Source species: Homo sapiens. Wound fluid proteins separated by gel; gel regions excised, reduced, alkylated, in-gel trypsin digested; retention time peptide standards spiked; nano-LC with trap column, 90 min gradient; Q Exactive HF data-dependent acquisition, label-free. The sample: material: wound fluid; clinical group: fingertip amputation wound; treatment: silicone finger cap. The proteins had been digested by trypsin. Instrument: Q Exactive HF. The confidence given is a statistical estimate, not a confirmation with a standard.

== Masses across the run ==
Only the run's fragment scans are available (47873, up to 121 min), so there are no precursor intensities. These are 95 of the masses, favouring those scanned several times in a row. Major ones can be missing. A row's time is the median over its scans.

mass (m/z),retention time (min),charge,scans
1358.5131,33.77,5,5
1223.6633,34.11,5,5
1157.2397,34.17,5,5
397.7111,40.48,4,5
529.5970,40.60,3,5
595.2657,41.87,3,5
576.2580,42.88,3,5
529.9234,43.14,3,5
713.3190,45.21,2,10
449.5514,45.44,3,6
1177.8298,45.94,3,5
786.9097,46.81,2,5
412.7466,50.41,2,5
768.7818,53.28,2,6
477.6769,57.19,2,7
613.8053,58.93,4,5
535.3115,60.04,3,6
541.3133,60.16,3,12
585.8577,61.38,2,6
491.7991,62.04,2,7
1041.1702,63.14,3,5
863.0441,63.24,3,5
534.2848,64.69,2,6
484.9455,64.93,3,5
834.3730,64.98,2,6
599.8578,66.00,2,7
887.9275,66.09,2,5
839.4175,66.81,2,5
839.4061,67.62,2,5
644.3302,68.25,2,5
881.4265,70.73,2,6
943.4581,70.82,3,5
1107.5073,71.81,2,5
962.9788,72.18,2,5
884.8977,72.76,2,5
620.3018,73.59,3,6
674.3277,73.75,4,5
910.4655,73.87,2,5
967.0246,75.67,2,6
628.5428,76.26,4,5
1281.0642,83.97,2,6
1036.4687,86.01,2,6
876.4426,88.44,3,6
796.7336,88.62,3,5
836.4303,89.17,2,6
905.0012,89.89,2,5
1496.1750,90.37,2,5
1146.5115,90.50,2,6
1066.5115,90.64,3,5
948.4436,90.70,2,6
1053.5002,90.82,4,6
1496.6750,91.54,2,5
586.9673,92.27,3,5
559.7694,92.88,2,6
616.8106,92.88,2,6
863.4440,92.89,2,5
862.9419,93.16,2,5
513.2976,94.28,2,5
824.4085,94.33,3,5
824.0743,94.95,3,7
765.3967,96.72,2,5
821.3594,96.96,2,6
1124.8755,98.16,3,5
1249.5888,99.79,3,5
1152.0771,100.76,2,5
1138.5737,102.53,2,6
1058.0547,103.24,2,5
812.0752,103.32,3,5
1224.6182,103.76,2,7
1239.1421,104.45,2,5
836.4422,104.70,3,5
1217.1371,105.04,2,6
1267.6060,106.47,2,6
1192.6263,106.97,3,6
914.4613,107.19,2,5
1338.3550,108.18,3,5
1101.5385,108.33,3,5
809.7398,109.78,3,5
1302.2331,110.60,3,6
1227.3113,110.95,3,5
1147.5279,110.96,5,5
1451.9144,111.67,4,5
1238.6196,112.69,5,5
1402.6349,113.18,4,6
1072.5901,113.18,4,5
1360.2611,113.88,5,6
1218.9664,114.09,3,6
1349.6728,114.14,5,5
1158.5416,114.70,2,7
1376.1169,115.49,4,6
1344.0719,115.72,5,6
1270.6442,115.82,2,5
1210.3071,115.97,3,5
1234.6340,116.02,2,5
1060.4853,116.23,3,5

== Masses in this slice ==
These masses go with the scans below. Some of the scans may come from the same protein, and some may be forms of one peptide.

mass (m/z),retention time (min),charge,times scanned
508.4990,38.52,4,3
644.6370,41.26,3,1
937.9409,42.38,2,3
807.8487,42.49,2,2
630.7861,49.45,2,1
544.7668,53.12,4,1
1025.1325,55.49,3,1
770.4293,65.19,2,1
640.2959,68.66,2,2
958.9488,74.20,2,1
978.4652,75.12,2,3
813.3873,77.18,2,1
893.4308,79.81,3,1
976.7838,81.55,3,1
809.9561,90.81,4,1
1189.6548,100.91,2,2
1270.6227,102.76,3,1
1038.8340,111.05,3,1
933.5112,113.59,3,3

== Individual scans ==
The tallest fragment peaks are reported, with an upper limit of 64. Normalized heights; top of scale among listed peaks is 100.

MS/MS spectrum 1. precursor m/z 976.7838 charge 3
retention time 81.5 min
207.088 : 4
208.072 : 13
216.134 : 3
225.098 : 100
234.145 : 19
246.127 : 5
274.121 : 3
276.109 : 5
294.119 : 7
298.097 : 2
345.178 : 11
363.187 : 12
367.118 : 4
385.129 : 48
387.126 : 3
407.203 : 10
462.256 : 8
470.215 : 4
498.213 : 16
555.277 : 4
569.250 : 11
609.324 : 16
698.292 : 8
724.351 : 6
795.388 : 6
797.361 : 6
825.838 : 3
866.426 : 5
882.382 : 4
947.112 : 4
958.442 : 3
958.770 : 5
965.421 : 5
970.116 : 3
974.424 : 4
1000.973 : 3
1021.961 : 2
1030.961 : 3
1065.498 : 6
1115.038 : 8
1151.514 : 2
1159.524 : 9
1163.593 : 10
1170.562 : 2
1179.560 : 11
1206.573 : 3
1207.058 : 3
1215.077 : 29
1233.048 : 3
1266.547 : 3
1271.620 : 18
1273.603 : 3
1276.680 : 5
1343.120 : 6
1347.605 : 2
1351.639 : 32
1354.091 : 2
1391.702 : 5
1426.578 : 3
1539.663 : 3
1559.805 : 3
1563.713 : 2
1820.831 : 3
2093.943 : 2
Leading candidate: none found

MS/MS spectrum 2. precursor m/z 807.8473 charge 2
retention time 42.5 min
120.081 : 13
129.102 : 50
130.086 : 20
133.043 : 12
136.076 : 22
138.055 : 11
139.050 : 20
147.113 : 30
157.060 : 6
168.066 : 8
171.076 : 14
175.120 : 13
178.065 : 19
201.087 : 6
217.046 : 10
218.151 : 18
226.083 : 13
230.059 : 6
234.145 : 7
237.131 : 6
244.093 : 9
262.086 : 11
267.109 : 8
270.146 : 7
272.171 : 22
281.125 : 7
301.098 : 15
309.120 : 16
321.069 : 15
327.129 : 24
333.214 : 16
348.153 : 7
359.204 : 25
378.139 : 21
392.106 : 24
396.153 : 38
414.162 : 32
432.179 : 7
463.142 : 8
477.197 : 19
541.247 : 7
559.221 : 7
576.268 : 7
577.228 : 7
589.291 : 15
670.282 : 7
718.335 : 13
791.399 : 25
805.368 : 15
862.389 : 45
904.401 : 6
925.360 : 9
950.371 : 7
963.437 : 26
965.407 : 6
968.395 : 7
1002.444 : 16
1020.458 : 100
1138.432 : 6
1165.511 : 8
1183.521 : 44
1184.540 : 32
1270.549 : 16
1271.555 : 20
Leading candidate: [+42.0106]-GGSTSYGTGSETESPR
Match probability: 85%
Runners-up: nothing close
Marked peaks: 136.076 (imm. Y), 139.050 (b2-H2O), 157.060 (b2), 175.120 (y1), 226.083 (b3-H2O), 244.093 (b3), 272.171 (y2), 327.129 (b4-H2O), 359.204 (y3), 414.162 (b5-H2O), 577.228 (b6-H2O), 589.291 (y5), 718.335 (y6), 805.368 (y7), 862.389 (y8), 963.437 (y9), 1002.444 (y10-H2O), 1020.458 (y10), 1165.511 (y11-H2O), 1183.521 (y11), 1270.549 (y12), 1271.555 (y12 isotope)

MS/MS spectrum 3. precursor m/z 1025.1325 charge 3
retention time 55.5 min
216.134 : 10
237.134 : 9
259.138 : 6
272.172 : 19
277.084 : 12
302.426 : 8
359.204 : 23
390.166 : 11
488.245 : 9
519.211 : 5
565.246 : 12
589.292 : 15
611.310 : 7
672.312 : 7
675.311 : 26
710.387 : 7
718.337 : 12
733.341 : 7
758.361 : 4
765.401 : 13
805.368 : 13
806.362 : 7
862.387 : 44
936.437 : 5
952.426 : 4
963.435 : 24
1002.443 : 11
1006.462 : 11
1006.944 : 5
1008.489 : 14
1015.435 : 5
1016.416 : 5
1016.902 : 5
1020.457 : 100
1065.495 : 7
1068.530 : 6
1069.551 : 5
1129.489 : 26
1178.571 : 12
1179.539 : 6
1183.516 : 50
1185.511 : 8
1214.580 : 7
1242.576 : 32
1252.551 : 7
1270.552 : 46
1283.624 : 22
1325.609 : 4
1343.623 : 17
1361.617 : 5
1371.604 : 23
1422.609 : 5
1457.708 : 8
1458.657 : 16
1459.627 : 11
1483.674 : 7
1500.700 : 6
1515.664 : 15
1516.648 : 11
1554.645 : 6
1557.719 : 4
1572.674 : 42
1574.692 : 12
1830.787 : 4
Leading candidate: M[+15.9949]ELERPGGNEITRGGSTSYGTGSETESPR selected as M+2
Match probability: 90%
Runners-up: nothing close
Marked peaks: 272.172 (y2), 277.084 (b2), 359.204 (y3), 390.166 (b3), 488.245 (y4), 519.211 (b4), 565.246 (b10++), 589.292 (y5), 611.310 (b5-CH4SO), 672.312 (b12++), 675.311 (b5), 718.337 (y6), 805.368 (y7), 862.387 (y8), 936.437 (b18-NH3++), 963.435 (y9), 1002.443 (y10-H2O), 1020.457 (y10), 1065.495 (b10-CH4SO), 1129.489 (b10), 1178.571 (b11-CH4SO), 1183.516 (y11), 1214.580 (a11), 1242.576 (b11), 1252.551 (y12-H2O), 1270.552 (y12), 1325.609 (b12-H2O), 1343.623 (b12), 1371.604 (y13), 1515.664 (y15), 1554.645 (y16-H2O), 1572.674 (y16)

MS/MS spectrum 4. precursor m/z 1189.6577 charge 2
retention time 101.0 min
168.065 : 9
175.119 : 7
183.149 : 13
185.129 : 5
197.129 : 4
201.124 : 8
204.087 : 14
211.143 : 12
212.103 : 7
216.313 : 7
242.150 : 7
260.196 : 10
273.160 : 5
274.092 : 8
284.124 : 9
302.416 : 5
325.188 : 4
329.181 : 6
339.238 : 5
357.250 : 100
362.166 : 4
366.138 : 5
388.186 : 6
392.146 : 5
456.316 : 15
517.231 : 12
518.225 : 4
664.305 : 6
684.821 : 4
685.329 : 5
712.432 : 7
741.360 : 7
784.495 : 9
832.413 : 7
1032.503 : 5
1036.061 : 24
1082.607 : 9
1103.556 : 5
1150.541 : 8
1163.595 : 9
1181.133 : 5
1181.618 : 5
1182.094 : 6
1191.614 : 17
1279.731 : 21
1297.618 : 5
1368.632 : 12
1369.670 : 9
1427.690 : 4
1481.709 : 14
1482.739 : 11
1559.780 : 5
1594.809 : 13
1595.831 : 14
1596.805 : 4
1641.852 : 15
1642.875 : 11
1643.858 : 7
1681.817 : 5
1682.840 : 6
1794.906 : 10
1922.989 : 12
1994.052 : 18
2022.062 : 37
Leading candidate: VDFTLSSERDFALLSLQVPLK
Match probability: 99%
Runners-up: nothing close
Marked peaks: 183.149 (internal PL-CO), 185.129 (internal AL), 197.129 (internal VP), 201.124 (internal LS), 211.143 (internal PL), 242.150 (internal LQ), 260.196 (y2), 325.188 (internal QVP), 329.181 (internal SLQ), 339.238 (y3-H2O), 357.250 (y3), 362.166 (b3), 456.316 (y4), 684.821 (b12++), 685.329 (b12++ isotope), 741.360 (b13++), 784.495 (y7), 832.413 (b15-H2O++), 1082.607 (y19++), 1150.541 (b10), 1181.133 (prec-NH3++), 1297.618 (b11), 1368.632 (b12), 1481.709 (b13), 1594.809 (b14), 1681.817 (b15), 1794.906 (b16), 1922.989 (b17), 1994.052 (a18), 2022.062 (b18)

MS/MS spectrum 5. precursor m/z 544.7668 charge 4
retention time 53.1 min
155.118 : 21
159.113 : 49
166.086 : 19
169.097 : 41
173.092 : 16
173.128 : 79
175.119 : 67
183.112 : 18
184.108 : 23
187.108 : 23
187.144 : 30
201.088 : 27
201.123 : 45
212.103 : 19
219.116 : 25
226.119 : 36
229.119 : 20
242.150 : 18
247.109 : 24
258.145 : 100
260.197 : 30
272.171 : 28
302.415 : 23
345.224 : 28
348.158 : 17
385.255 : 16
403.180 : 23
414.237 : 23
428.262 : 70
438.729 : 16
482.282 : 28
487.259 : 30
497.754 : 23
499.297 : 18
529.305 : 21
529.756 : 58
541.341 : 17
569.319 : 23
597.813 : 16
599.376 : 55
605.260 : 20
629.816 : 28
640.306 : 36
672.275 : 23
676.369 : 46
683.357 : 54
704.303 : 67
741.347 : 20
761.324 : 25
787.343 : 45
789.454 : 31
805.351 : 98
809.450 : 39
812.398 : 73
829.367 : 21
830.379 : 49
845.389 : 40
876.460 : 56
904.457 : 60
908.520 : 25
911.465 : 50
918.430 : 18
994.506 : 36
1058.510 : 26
Leading candidate: M[+15.9949]RPSTDTITVM[+15.9949]VENSHGLR
Match probability: 99%
Runners-up: nothing close
Marked peaks: 175.119 (y1), 345.224 (y3), 348.158 (internal TVM[+15.9949]), 403.180 (b7++), 482.282 (y4), 497.754 (y9-CH4SO++), 529.756 (y9++), 569.319 (y5), 597.813 (y11-CH4SO++), 629.816 (y11++), 640.306 (b6-CH4SO), 683.357 (y6), 704.303 (b6), 741.347 (b7-CH4SO), 787.343 (b7-H2O), 805.351 (b7), 812.398 (y7), 911.465 (y8), 918.430 (b8), 994.506 (y9-CH4SO), 1058.510 (y9)

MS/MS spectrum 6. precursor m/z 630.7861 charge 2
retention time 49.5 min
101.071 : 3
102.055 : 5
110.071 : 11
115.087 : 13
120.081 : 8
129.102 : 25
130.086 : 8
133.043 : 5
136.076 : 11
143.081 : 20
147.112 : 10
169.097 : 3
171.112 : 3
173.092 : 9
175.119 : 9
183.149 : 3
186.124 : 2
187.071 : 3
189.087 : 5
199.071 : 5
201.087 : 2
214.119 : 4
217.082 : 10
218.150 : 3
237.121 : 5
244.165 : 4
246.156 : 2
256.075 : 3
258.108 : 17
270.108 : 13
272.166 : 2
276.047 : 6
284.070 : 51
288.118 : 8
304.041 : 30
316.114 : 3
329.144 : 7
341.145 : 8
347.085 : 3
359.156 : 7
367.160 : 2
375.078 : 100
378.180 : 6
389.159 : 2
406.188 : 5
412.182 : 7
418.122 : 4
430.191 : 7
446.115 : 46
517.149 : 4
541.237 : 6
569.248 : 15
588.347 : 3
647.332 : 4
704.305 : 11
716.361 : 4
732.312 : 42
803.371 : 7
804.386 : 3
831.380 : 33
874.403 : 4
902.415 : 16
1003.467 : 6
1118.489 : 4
Leading candidate: AEGTAVYYC[+57.0215]AR
Match probability: 99%
Runners-up: nothing close
Marked peaks: 102.055 (imm. E), 133.043 (imm. C(cam)), 136.076 (imm. Y), 173.092 (a2), 175.119 (y1), 201.087 (b2), 246.156 (y2), 258.108 (b3), 270.108 (internal EGT-H2O), 288.118 (internal EGT), 341.145 (b4-H2O), 359.156 (b4), 389.159 (y3-NH3), 406.188 (y3), 412.182 (b5-H2O), 430.191 (b5), 569.248 (y4), 732.312 (y5), 831.380 (y6), 902.415 (y7), 1003.467 (y8)

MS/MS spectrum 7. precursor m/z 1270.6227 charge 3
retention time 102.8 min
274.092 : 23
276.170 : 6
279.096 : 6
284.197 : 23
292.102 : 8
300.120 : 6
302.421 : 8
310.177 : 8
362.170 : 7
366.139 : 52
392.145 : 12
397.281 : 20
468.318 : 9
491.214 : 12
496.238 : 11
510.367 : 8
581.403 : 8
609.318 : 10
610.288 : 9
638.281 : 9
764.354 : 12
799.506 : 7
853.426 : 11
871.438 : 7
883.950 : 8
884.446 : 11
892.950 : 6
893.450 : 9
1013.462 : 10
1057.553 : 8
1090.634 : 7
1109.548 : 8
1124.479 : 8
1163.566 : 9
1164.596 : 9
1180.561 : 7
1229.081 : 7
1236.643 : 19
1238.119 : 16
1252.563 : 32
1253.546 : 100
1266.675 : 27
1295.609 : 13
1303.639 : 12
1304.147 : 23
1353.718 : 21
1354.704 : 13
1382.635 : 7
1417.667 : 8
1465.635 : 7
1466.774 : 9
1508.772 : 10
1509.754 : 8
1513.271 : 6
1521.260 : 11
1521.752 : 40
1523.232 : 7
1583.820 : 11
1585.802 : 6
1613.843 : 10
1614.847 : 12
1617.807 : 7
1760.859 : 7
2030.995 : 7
Leading candidate: FATTFYQHLADSKNDNDNIFLSPLSISTAFAMTK selected as M+1
Match probability: 25%
Runners-up: FATTFYQHLADSKNDN[+0.9840]DNIFLSPLSISTAFAMTK (10%); FATTFYQHLADSKN[+0.9840]DNDNIFLSPLSISTAFAMTK (10%); FATTFYQHLADSKNDNDN[+0.9840]IFLSPLSISTAFAMTK (10%)
Marked peaks, assuming the first: 362.170 (y3-NH3), 1109.548 (b9), 1163.566 (b10-NH3), 1180.561 (b10), 1266.675 (y12), 1295.609 (b11), 1353.718 (y13), 1382.635 (b12), 1466.774 (y14), 1613.843 (y15), 1614.847 (y15 isotope)

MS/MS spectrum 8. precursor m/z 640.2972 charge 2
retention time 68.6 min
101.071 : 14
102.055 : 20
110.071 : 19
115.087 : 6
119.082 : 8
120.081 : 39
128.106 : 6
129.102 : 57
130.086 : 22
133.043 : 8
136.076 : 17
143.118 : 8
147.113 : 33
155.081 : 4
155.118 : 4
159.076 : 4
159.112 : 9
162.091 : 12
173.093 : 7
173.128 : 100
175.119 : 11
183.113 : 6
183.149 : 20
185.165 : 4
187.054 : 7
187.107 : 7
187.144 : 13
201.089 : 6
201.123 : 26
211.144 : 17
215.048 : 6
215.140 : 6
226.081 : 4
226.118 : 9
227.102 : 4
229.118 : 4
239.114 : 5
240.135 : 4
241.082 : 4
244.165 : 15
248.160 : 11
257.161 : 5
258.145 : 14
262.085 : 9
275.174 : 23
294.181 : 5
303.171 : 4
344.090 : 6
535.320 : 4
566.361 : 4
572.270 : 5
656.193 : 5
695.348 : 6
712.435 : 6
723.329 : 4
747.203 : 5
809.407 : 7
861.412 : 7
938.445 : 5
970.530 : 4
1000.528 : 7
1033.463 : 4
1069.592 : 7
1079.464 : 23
Leading candidate: TVGSDTFYS[+27.9949]FK
Match probability: 80%
Runners-up: nothing close
Marked peaks: 120.081 (imm. F), 129.102 (y1-H2O), 130.086 (y1-NH3), 136.076 (imm. Y), 147.113 (y1), 173.128 (a2), 183.113 (b2-H2O), 201.123 (b2), 240.135 (b3-H2O), 258.145 (b3), 294.181 (y2), 572.270 (y4), 1079.464 (y9)

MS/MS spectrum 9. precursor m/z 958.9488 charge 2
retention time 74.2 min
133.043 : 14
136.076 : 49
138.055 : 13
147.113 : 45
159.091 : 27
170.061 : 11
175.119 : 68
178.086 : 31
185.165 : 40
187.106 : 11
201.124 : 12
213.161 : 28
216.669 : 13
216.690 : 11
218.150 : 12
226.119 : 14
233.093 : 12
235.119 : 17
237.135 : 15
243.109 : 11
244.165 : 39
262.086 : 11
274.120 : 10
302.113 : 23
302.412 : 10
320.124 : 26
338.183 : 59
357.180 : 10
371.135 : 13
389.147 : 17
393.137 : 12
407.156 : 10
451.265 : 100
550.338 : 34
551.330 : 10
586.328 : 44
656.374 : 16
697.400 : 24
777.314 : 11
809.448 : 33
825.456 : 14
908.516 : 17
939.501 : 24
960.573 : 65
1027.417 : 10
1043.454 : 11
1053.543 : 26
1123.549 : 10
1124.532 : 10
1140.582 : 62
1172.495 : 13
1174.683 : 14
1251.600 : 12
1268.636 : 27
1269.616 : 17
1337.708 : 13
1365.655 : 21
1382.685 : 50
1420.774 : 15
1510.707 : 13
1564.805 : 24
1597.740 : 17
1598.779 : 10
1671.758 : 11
Leading candidate: [+42.0106]-YNSQNQSNNQFVLYR
Match probability: 85%
Runners-up: nothing close
Marked peaks: 136.076 (imm. Y), 175.119 (y1), 178.086 (a1), 185.165 (internal VL-CO), 213.161 (internal VL), 243.109 (internal QN), 302.113 (b2-H2O), 320.124 (b2), 338.183 (y2), 389.147 (b3-H2O), 407.156 (b3), 451.265 (y3), 550.338 (y4), 697.400 (y5), 777.314 (b6), 825.456 (y6), 939.501 (y7), 1053.543 (y8), 1123.549 (y9-NH3), 1140.582 (y9), 1251.600 (y10-NH3), 1268.636 (y10), 1365.655 (y11-NH3), 1382.685 (y11)

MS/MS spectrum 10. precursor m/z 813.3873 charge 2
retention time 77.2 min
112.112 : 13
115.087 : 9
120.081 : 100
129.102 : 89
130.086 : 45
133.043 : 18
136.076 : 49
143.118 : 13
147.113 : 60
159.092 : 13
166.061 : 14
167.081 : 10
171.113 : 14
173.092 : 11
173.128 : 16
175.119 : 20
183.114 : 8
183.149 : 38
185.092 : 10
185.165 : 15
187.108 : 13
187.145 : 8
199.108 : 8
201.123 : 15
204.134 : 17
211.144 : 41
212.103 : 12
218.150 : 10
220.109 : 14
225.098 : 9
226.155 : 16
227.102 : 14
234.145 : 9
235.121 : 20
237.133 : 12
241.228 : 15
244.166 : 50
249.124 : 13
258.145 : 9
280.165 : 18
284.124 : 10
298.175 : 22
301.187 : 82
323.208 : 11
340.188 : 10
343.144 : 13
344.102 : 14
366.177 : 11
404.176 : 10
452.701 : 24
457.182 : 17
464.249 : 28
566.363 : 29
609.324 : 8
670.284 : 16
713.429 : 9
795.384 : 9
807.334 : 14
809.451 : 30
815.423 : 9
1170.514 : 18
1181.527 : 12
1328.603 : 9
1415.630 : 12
Leading candidate: [+26.0157]-IASFSQNC[+57.0215]DIYPGK
Match probability: 85%
Runners-up: nothing close
Marked peaks: 112.112 (a1), 120.081 (imm. F), 129.102 (y1-H2O), 130.086 (y1-NH3), 133.043 (imm. C(cam)), 136.076 (imm. Y), 147.113 (y1), 183.149 (a2), 187.108 (y2-NH3), 204.134 (y2), 211.144 (b2), 280.165 (b3-H2O), 298.175 (b3), 301.187 (y3), 464.249 (y4), 1181.527 (y10), 1328.603 (y11), 1415.630 (y12)

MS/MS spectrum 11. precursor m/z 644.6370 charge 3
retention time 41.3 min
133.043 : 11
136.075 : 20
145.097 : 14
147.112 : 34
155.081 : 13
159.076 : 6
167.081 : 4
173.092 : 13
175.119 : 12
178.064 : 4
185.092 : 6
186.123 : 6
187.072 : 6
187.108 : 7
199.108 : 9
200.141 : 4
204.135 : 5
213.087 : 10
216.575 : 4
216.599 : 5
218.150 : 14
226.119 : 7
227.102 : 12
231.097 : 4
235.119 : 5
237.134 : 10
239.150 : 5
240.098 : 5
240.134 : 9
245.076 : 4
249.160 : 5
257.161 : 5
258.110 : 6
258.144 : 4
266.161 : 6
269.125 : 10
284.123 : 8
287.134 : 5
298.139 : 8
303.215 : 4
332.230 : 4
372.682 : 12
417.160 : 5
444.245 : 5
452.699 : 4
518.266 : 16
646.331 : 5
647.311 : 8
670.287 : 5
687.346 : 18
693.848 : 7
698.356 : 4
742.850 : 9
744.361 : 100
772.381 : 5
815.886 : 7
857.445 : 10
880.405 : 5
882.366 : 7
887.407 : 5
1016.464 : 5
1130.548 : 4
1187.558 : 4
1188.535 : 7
Leading candidate: no confident match

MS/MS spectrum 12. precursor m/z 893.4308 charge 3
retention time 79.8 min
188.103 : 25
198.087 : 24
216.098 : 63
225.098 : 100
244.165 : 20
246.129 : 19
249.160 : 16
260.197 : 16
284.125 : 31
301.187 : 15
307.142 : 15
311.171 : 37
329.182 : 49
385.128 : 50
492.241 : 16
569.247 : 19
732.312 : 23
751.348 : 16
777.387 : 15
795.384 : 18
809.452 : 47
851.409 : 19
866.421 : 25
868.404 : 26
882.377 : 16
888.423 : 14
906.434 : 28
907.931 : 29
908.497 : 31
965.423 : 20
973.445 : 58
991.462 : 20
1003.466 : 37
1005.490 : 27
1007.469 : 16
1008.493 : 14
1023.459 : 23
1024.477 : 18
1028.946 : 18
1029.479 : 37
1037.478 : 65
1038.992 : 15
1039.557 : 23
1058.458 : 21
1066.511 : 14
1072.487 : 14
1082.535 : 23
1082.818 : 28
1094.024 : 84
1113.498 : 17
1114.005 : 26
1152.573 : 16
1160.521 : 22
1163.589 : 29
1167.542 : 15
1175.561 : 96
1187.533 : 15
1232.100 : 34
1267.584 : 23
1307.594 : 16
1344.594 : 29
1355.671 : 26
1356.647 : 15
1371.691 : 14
Leading candidate: NTLYLQMNNLRAE[+57.0215]GTAVYYC[+57.0215]AR
Match probability: 35%
Runners-up: nothing close
Marked peaks: 188.103 (a2), 198.087 (b2-H2O), 216.098 (b2), 301.187 (a3), 311.171 (b3-H2O), 329.182 (b3), 492.241 (b4), 569.247 (y4), 732.312 (y5), 907.931 (y15++), 973.445 (y16++), 1003.466 (y8), 1037.478 (y17++), 1094.024 (y18++), 1175.561 (y19++), 1232.100 (y20++)

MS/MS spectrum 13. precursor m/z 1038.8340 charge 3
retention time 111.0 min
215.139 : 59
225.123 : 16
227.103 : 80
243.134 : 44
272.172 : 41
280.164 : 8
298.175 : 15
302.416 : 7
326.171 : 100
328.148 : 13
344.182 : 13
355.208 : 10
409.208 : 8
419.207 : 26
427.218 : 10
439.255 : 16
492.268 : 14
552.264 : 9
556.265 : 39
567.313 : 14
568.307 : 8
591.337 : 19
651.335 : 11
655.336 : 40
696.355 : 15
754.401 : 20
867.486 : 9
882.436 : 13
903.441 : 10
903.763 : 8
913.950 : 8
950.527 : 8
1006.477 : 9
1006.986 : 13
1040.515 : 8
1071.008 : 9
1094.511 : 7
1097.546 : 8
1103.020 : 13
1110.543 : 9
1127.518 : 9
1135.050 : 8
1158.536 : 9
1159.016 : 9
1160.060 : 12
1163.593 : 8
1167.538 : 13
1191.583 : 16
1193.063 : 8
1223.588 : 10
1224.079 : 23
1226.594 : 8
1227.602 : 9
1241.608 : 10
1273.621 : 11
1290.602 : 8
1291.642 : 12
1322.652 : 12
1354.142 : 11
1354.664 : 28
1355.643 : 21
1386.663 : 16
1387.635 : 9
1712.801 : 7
Leading candidate: ELTPEVLQEWLDELEEMM[+31.9898]LVVHM[+15.9949]PR
Match probability: 20%
Runners-up: ELTPEVLQEWLDELEEM[+31.9898]MLVVHM[+15.9949]PR (15%)
These differ only in where the modification sits.
Marked peaks, assuming the first: 215.139 (a2), 225.123 (b2-H2O), 227.103 (internal PE), 243.134 (b2), 272.172 (y2), 326.171 (b3-H2O), 328.148 (internal TPE), 344.182 (b3), 355.208 (y3-CH4SO), 419.207 (y3), 427.218 (internal TPEV), 439.255 (internal PEVL), 492.268 (y4-CH4SO), 552.264 (b5-H2O), 556.265 (y4), 567.313 (internal PEVLQ), 591.337 (y5-CH4SO), 651.335 (b6-H2O), 655.336 (y5), 696.355 (internal PEVLQE), 754.401 (y6), 867.486 (y7), 1191.583 (y19-CH4SO++), 1223.588 (y19++), 1226.594 (y10-CH4SO), 1227.602 (y10-CH4SO isotope), 1290.602 (y10), 1355.643 (y11-CH4SO), 1712.801 (y14-CH4SO)

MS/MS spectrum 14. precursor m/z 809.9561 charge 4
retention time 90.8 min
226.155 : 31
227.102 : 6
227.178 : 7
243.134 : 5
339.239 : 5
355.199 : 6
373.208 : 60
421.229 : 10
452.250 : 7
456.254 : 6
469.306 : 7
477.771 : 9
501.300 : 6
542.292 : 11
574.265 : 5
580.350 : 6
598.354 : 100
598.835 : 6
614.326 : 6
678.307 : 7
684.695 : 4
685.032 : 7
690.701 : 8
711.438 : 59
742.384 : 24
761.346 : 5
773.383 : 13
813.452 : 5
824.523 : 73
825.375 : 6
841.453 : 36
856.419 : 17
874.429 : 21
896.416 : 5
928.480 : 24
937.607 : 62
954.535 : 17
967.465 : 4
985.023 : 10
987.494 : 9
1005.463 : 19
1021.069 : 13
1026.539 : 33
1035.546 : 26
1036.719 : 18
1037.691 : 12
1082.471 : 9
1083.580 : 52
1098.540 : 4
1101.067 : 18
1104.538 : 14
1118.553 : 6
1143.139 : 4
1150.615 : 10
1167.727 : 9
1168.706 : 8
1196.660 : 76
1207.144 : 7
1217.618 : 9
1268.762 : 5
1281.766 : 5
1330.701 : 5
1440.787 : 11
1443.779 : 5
Leading candidate: RVAEGTQVLELPFKGDDITMVLILPKPEK
Match probability: 99%
Runners-up: nothing close
Marked peaks: 226.155 (internal PK), 227.102 (internal PE), 243.134 (internal LE), 339.239 (internal LPK), 355.199 (y3-H2O), 373.208 (y3), 421.229 (b8++), 452.250 (internal PKPE), 456.254 (b4), 469.306 (y8++), 477.771 (b9++), 501.300 (y4), 542.292 (b10++), 580.350 (y5-H2O), 598.354 (y5), 598.835 (b11++), 614.326 (b6), 690.701 (b19+++), 711.438 (y6), 742.384 (b7), 813.452 (b15++), 824.523 (y7), 841.453 (b8), 928.480 (b17++), 937.607 (y8), 954.535 (b9), 985.023 (b18++), 1021.069 (y18++), 1026.539 (b19-H2O++), 1035.546 (b19++), 1083.580 (b10), 1101.067 (b20++), 1196.660 (b11), 1207.144 (b22++), 1268.762 (y11), 1440.787 (b13)

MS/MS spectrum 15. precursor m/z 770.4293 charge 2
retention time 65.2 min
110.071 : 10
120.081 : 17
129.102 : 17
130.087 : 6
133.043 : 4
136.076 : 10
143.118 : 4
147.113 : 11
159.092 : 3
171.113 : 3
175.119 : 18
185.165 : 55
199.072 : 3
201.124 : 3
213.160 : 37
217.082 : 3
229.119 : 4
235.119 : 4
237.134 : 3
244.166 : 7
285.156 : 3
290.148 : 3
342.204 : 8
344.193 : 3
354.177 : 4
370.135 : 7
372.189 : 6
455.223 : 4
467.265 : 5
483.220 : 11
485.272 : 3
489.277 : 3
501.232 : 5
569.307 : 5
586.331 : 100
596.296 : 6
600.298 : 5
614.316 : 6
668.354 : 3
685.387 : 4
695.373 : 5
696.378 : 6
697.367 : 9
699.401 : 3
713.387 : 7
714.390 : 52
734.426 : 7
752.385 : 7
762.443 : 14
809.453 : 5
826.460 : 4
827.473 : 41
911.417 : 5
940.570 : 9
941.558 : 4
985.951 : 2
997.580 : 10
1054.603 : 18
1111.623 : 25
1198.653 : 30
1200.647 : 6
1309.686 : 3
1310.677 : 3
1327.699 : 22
Leading candidate: LVESGGGVVRPGGSLR
Match probability: 90%
Runners-up: nothing close
Marked peaks: 175.119 (y1), 185.165 (a2), 199.072 (internal ES-H2O), 201.124 (internal SL), 213.160 (b2), 217.082 (internal ES), 229.119 (internal VE), 342.204 (b3), 489.277 (y5), 569.307 (y6-NH3), 586.331 (y6), 600.298 (b7), 940.570 (y9), 997.580 (y10), 1054.603 (y11), 1111.623 (y12), 1198.653 (y13), 1309.686 (y14-H2O), 1310.677 (y14-NH3), 1327.699 (y14)

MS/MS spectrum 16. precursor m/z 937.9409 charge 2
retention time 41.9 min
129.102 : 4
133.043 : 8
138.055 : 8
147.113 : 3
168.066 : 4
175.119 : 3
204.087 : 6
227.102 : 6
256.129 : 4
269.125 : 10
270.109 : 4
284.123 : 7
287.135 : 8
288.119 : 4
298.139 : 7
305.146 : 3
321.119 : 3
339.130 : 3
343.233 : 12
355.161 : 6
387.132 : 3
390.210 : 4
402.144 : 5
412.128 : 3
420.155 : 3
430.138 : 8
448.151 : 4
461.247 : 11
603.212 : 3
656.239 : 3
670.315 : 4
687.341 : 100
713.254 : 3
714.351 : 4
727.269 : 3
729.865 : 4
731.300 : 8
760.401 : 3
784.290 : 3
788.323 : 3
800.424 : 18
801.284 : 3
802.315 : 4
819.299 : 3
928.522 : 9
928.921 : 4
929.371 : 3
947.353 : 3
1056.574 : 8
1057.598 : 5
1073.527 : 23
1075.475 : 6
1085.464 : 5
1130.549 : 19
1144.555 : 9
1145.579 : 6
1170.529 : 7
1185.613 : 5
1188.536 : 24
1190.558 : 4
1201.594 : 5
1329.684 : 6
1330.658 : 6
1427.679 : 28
Leading candidate: ATEDEGSEQKIPEATNR
Match probability: 99%
Runners-up: nothing close
Marked peaks: 175.119 (y1), 227.102 (internal PE), 269.125 (internal ATN-H2O), 284.123 (b3-H2O), 287.135 (internal ATN), 298.139 (internal PEA), 390.210 (y3), 461.247 (y4), 670.315 (y6-NH3), 687.341 (y6), 729.865 (y13++), 800.424 (y7), 801.284 (b8-H2O), 819.299 (b8), 928.522 (y8), 947.353 (b9), 1056.574 (y9), 1170.529 (b11-H2O), 1185.613 (y10), 1188.536 (b11), 1329.684 (y12)

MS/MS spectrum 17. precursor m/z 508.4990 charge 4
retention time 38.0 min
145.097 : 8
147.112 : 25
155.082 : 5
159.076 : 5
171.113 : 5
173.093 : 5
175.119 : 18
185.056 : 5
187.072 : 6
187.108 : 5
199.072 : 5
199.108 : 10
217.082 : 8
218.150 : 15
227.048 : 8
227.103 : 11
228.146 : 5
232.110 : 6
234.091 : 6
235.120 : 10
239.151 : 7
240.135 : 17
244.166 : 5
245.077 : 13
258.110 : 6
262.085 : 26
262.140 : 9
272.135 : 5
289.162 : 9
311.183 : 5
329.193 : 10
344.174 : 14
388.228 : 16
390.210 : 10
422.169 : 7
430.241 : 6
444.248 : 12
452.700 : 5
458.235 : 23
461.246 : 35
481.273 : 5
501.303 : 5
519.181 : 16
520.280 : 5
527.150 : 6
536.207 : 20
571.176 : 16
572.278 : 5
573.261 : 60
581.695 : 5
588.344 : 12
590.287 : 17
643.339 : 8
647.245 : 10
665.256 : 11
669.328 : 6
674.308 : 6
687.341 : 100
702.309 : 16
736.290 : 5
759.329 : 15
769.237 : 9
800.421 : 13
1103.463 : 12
Leading candidate: [+27.9949]-KATEDEGSEQKIPEATNR
Match probability: 40%
Runners-up: KAT[+27.9949]EDEGSEQKIPEATNR (15%); KATEDEGSEQK[+27.9949]IPEATNR (15%); KATEDEGS[+27.9949]EQKIPEATNR (10%)
These differ only in where the modification sits.
Marked peaks, assuming the first: 145.097 (internal AT-CO), 155.082 (internal AT-H2O), 159.076 (internal EG-CO), 173.093 (internal AT), 175.119 (y1), 187.072 (internal EG), 199.072 (internal SE-H2O), 199.108 (internal PE-CO), 217.082 (internal SE), 227.103 (internal PE), 245.077 (internal ED), 258.110 (internal EQ), 272.135 (y2-NH3), 289.162 (y2), 344.174 (y6++), 390.210 (y3), 461.246 (y4), 520.280 (y9-NH3++), 572.278 (y5-H2O), 590.287 (y5), 669.328 (y6-H2O), 687.341 (y6), 800.421 (y7), 1103.463 (b10)

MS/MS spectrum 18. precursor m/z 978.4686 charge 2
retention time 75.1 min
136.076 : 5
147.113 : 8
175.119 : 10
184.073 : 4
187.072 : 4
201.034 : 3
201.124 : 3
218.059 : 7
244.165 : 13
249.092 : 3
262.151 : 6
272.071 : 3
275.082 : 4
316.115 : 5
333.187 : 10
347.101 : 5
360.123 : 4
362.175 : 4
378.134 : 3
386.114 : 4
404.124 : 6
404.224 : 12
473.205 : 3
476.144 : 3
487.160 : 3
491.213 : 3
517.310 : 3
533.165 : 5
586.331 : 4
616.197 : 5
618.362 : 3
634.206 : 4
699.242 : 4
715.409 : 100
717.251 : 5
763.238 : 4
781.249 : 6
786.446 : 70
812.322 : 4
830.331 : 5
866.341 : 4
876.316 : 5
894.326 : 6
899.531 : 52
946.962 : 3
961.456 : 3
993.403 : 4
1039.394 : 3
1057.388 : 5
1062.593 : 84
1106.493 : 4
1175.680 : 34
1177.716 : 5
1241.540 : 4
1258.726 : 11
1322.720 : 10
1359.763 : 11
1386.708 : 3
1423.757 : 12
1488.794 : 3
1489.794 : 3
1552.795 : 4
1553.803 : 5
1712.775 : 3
Leading candidate: GC[+57.0215]GEQ[+0.9840]TM[+15.9949]IYLAPTLAASR
Match probability: 99%
Runners-up: nothing close
Marked peaks: 136.076 (imm. Y), 175.119 (y1), 187.072 (internal GE), 218.059 (b2), 249.092 (internal TM[+15.9949]), 262.151 (y2), 275.082 (b3), 316.115 (internal GEQ[+0.9840]), 333.187 (y3), 347.101 (internal C[+57.0215]GE), 360.123 (internal Q[+0.9840]TM[+15.9949]-H2O), 362.175 (internal TM[+15.9949]I), 378.134 (internal Q[+0.9840]TM[+15.9949]), 386.114 (b4-H2O), 404.124 (b4), 404.224 (y4), 476.144 (internal C[+57.0215]GEQ[+0.9840]), 491.213 (internal Q[+0.9840]TM[+15.9949]I), 517.310 (y5), 533.165 (b5), 616.197 (b6-H2O), 618.362 (y6), 634.206 (b6), 715.409 (y7), 717.251 (b7-CH4SO), 763.238 (b7-H2O), 781.249 (b7), 786.446 (y8), 830.331 (b8-CH4SO), 866.341 (a8), 876.316 (b8-H2O), 894.326 (b8), 899.531 (y9), 993.403 (b9-CH4SO), 1039.394 (b9-H2O), 1057.388 (b9), 1062.593 (y10), 1175.680 (y11), 1322.720 (y12), 1359.763 (y13-CH4SO), 1423.757 (y13), 1552.795 (y14), 1553.803 (y14 isotope)

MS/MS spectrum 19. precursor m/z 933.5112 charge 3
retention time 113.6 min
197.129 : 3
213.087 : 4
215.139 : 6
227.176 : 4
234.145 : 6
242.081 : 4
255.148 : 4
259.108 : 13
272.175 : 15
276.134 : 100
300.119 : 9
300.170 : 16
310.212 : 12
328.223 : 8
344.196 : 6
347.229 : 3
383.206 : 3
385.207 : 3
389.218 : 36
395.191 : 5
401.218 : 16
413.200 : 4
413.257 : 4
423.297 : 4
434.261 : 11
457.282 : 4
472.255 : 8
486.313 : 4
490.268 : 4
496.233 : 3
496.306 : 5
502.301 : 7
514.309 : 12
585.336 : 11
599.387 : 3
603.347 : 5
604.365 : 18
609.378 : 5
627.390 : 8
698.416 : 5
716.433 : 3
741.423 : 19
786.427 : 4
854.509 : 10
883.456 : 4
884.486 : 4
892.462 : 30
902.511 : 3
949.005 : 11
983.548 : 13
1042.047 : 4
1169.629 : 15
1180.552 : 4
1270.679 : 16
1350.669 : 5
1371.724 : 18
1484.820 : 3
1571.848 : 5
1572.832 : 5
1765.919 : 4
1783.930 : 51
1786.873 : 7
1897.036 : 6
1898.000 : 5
Leading candidate: FQILTLWLPDSLTTWEIHGLSLSK
Match probability: 99%
Runners-up: nothing close
Marked peaks: 197.129 (internal LT-H2O), 213.087 (internal PD), 215.139 (internal LT), 227.176 (internal IL), 234.145 (y2), 259.108 (b2-NH3), 272.175 (internal LW-CO), 276.134 (b2), 300.119 (internal PDS), 300.170 (internal LW), 310.212 (internal ILT-H2O), 328.223 (internal ILT), 347.229 (y3), 383.206 (internal TLW-H2O), 389.218 (b3), 401.218 (internal TLW), 413.200 (internal LPDS), 413.257 (internal LWL), 434.261 (y4), 502.301 (b4), 585.336 (b5-H2O), 603.347 (b5), 604.365 (y6), 698.416 (b6-H2O), 716.433 (b6), 741.423 (y7), 786.427 (y14++), 854.509 (y8), 883.456 (y16-H2O++), 884.486 (y23+++), 892.462 (y16++), 902.511 (b7), 949.005 (y17++), 983.548 (y9), 1042.047 (y18++), 1169.629 (y10), 1270.679 (y11), 1371.724 (y12), 1484.820 (y13), 1571.848 (y14), 1765.919 (y16-H2O), 1783.930 (y16)

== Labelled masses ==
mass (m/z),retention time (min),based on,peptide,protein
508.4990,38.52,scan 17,[+27.9949]-KATEDEGSEQKIPEATNR (only a guess),"SERPINC1, if the peptide is right"
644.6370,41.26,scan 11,unlabelled,-
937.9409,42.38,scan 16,ATEDEGSEQKIPEATNR,SERPINC1
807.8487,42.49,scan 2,[+42.0106]-GGSTSYGTGSETESPR,FGA
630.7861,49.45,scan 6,AEGTAVYYC[+57.0215]AR,IGHV3-38
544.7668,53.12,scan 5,M[+15.9949]RPSTDTITVM[+15.9949]VENSHGLR,C4B (or a close relative)
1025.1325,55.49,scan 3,M[+15.9949]ELERPGGNEITRGGSTSYGTGSETESPR selected as M+2,FGA
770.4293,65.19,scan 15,LVESGGGVVRPGGSLR,IGHV3-20
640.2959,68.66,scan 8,TVGSDTFYS[+27.9949]FK (uncertain),"KNG1, if the peptide is right"
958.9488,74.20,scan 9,[+42.0106]-YNSQNQSNNQFVLYR,KNG1
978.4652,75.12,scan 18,GC[+57.0215]GEQ[+0.9840]TM[+15.9949]IYLAPTLAASR,C4B (or a close relative)
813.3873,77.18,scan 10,[+26.0157]-IASFSQNC[+57.0215]DIYPGK,KNG1
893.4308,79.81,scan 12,NTLYLQMNNLRAE[+57.0215]GTAVYYC[+57.0215]AR (only a guess),"IGHV3-38, if the peptide is right"
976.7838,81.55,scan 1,unlabelled,-
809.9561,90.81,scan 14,RVAEGTQVLELPFKGDDITMVLILPKPEK,SERPINC1
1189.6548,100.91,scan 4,VDFTLSSERDFALLSLQVPLK,C4B (or a close relative)
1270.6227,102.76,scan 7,FATTFYQHLADSKNDNDNIFLSPLSISTAFAMTK selected as M+1 (only a guess),"SERPINC1, if the peptide is right"
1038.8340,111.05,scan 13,ELTPEVLQEWLDELEEMM[+31.9898]LVVHM[+15.9949]PR (only a guess),"SERPINC1, if the peptide is right"
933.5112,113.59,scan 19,FQILTLWLPDSLTTWEIHGLSLSK,C4B (or a close relative)

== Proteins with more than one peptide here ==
- Scans 2 and 3: 2 peptides of Fibrinogen alpha chain (FGA, P02671). These scans cover residues 259-287 of its 866 residues.
- Scans 4, 5, 18 and 19: 4 peptides of Complement C4-B (C4B, P0C0L5). These scans cover residues 72-92, 167-185, 792-815 and 1009-1026 of its 1744 residues. Each could also come from a close relative.
- Scans 9 and 10: 2 peptides of Kininogen-1 (KNG1, P01042). These scans cover residues 44-58 and 241-254 of its 644 residues. Scan 8 may belong here too.
- Scans 14 and 16: 2 peptides of Antithrombin-III (SERPINC1, P01008). These scans cover residues 62-78 and 294-322 of its 464 residues. Scans 7, 13 and 17 may belong here too.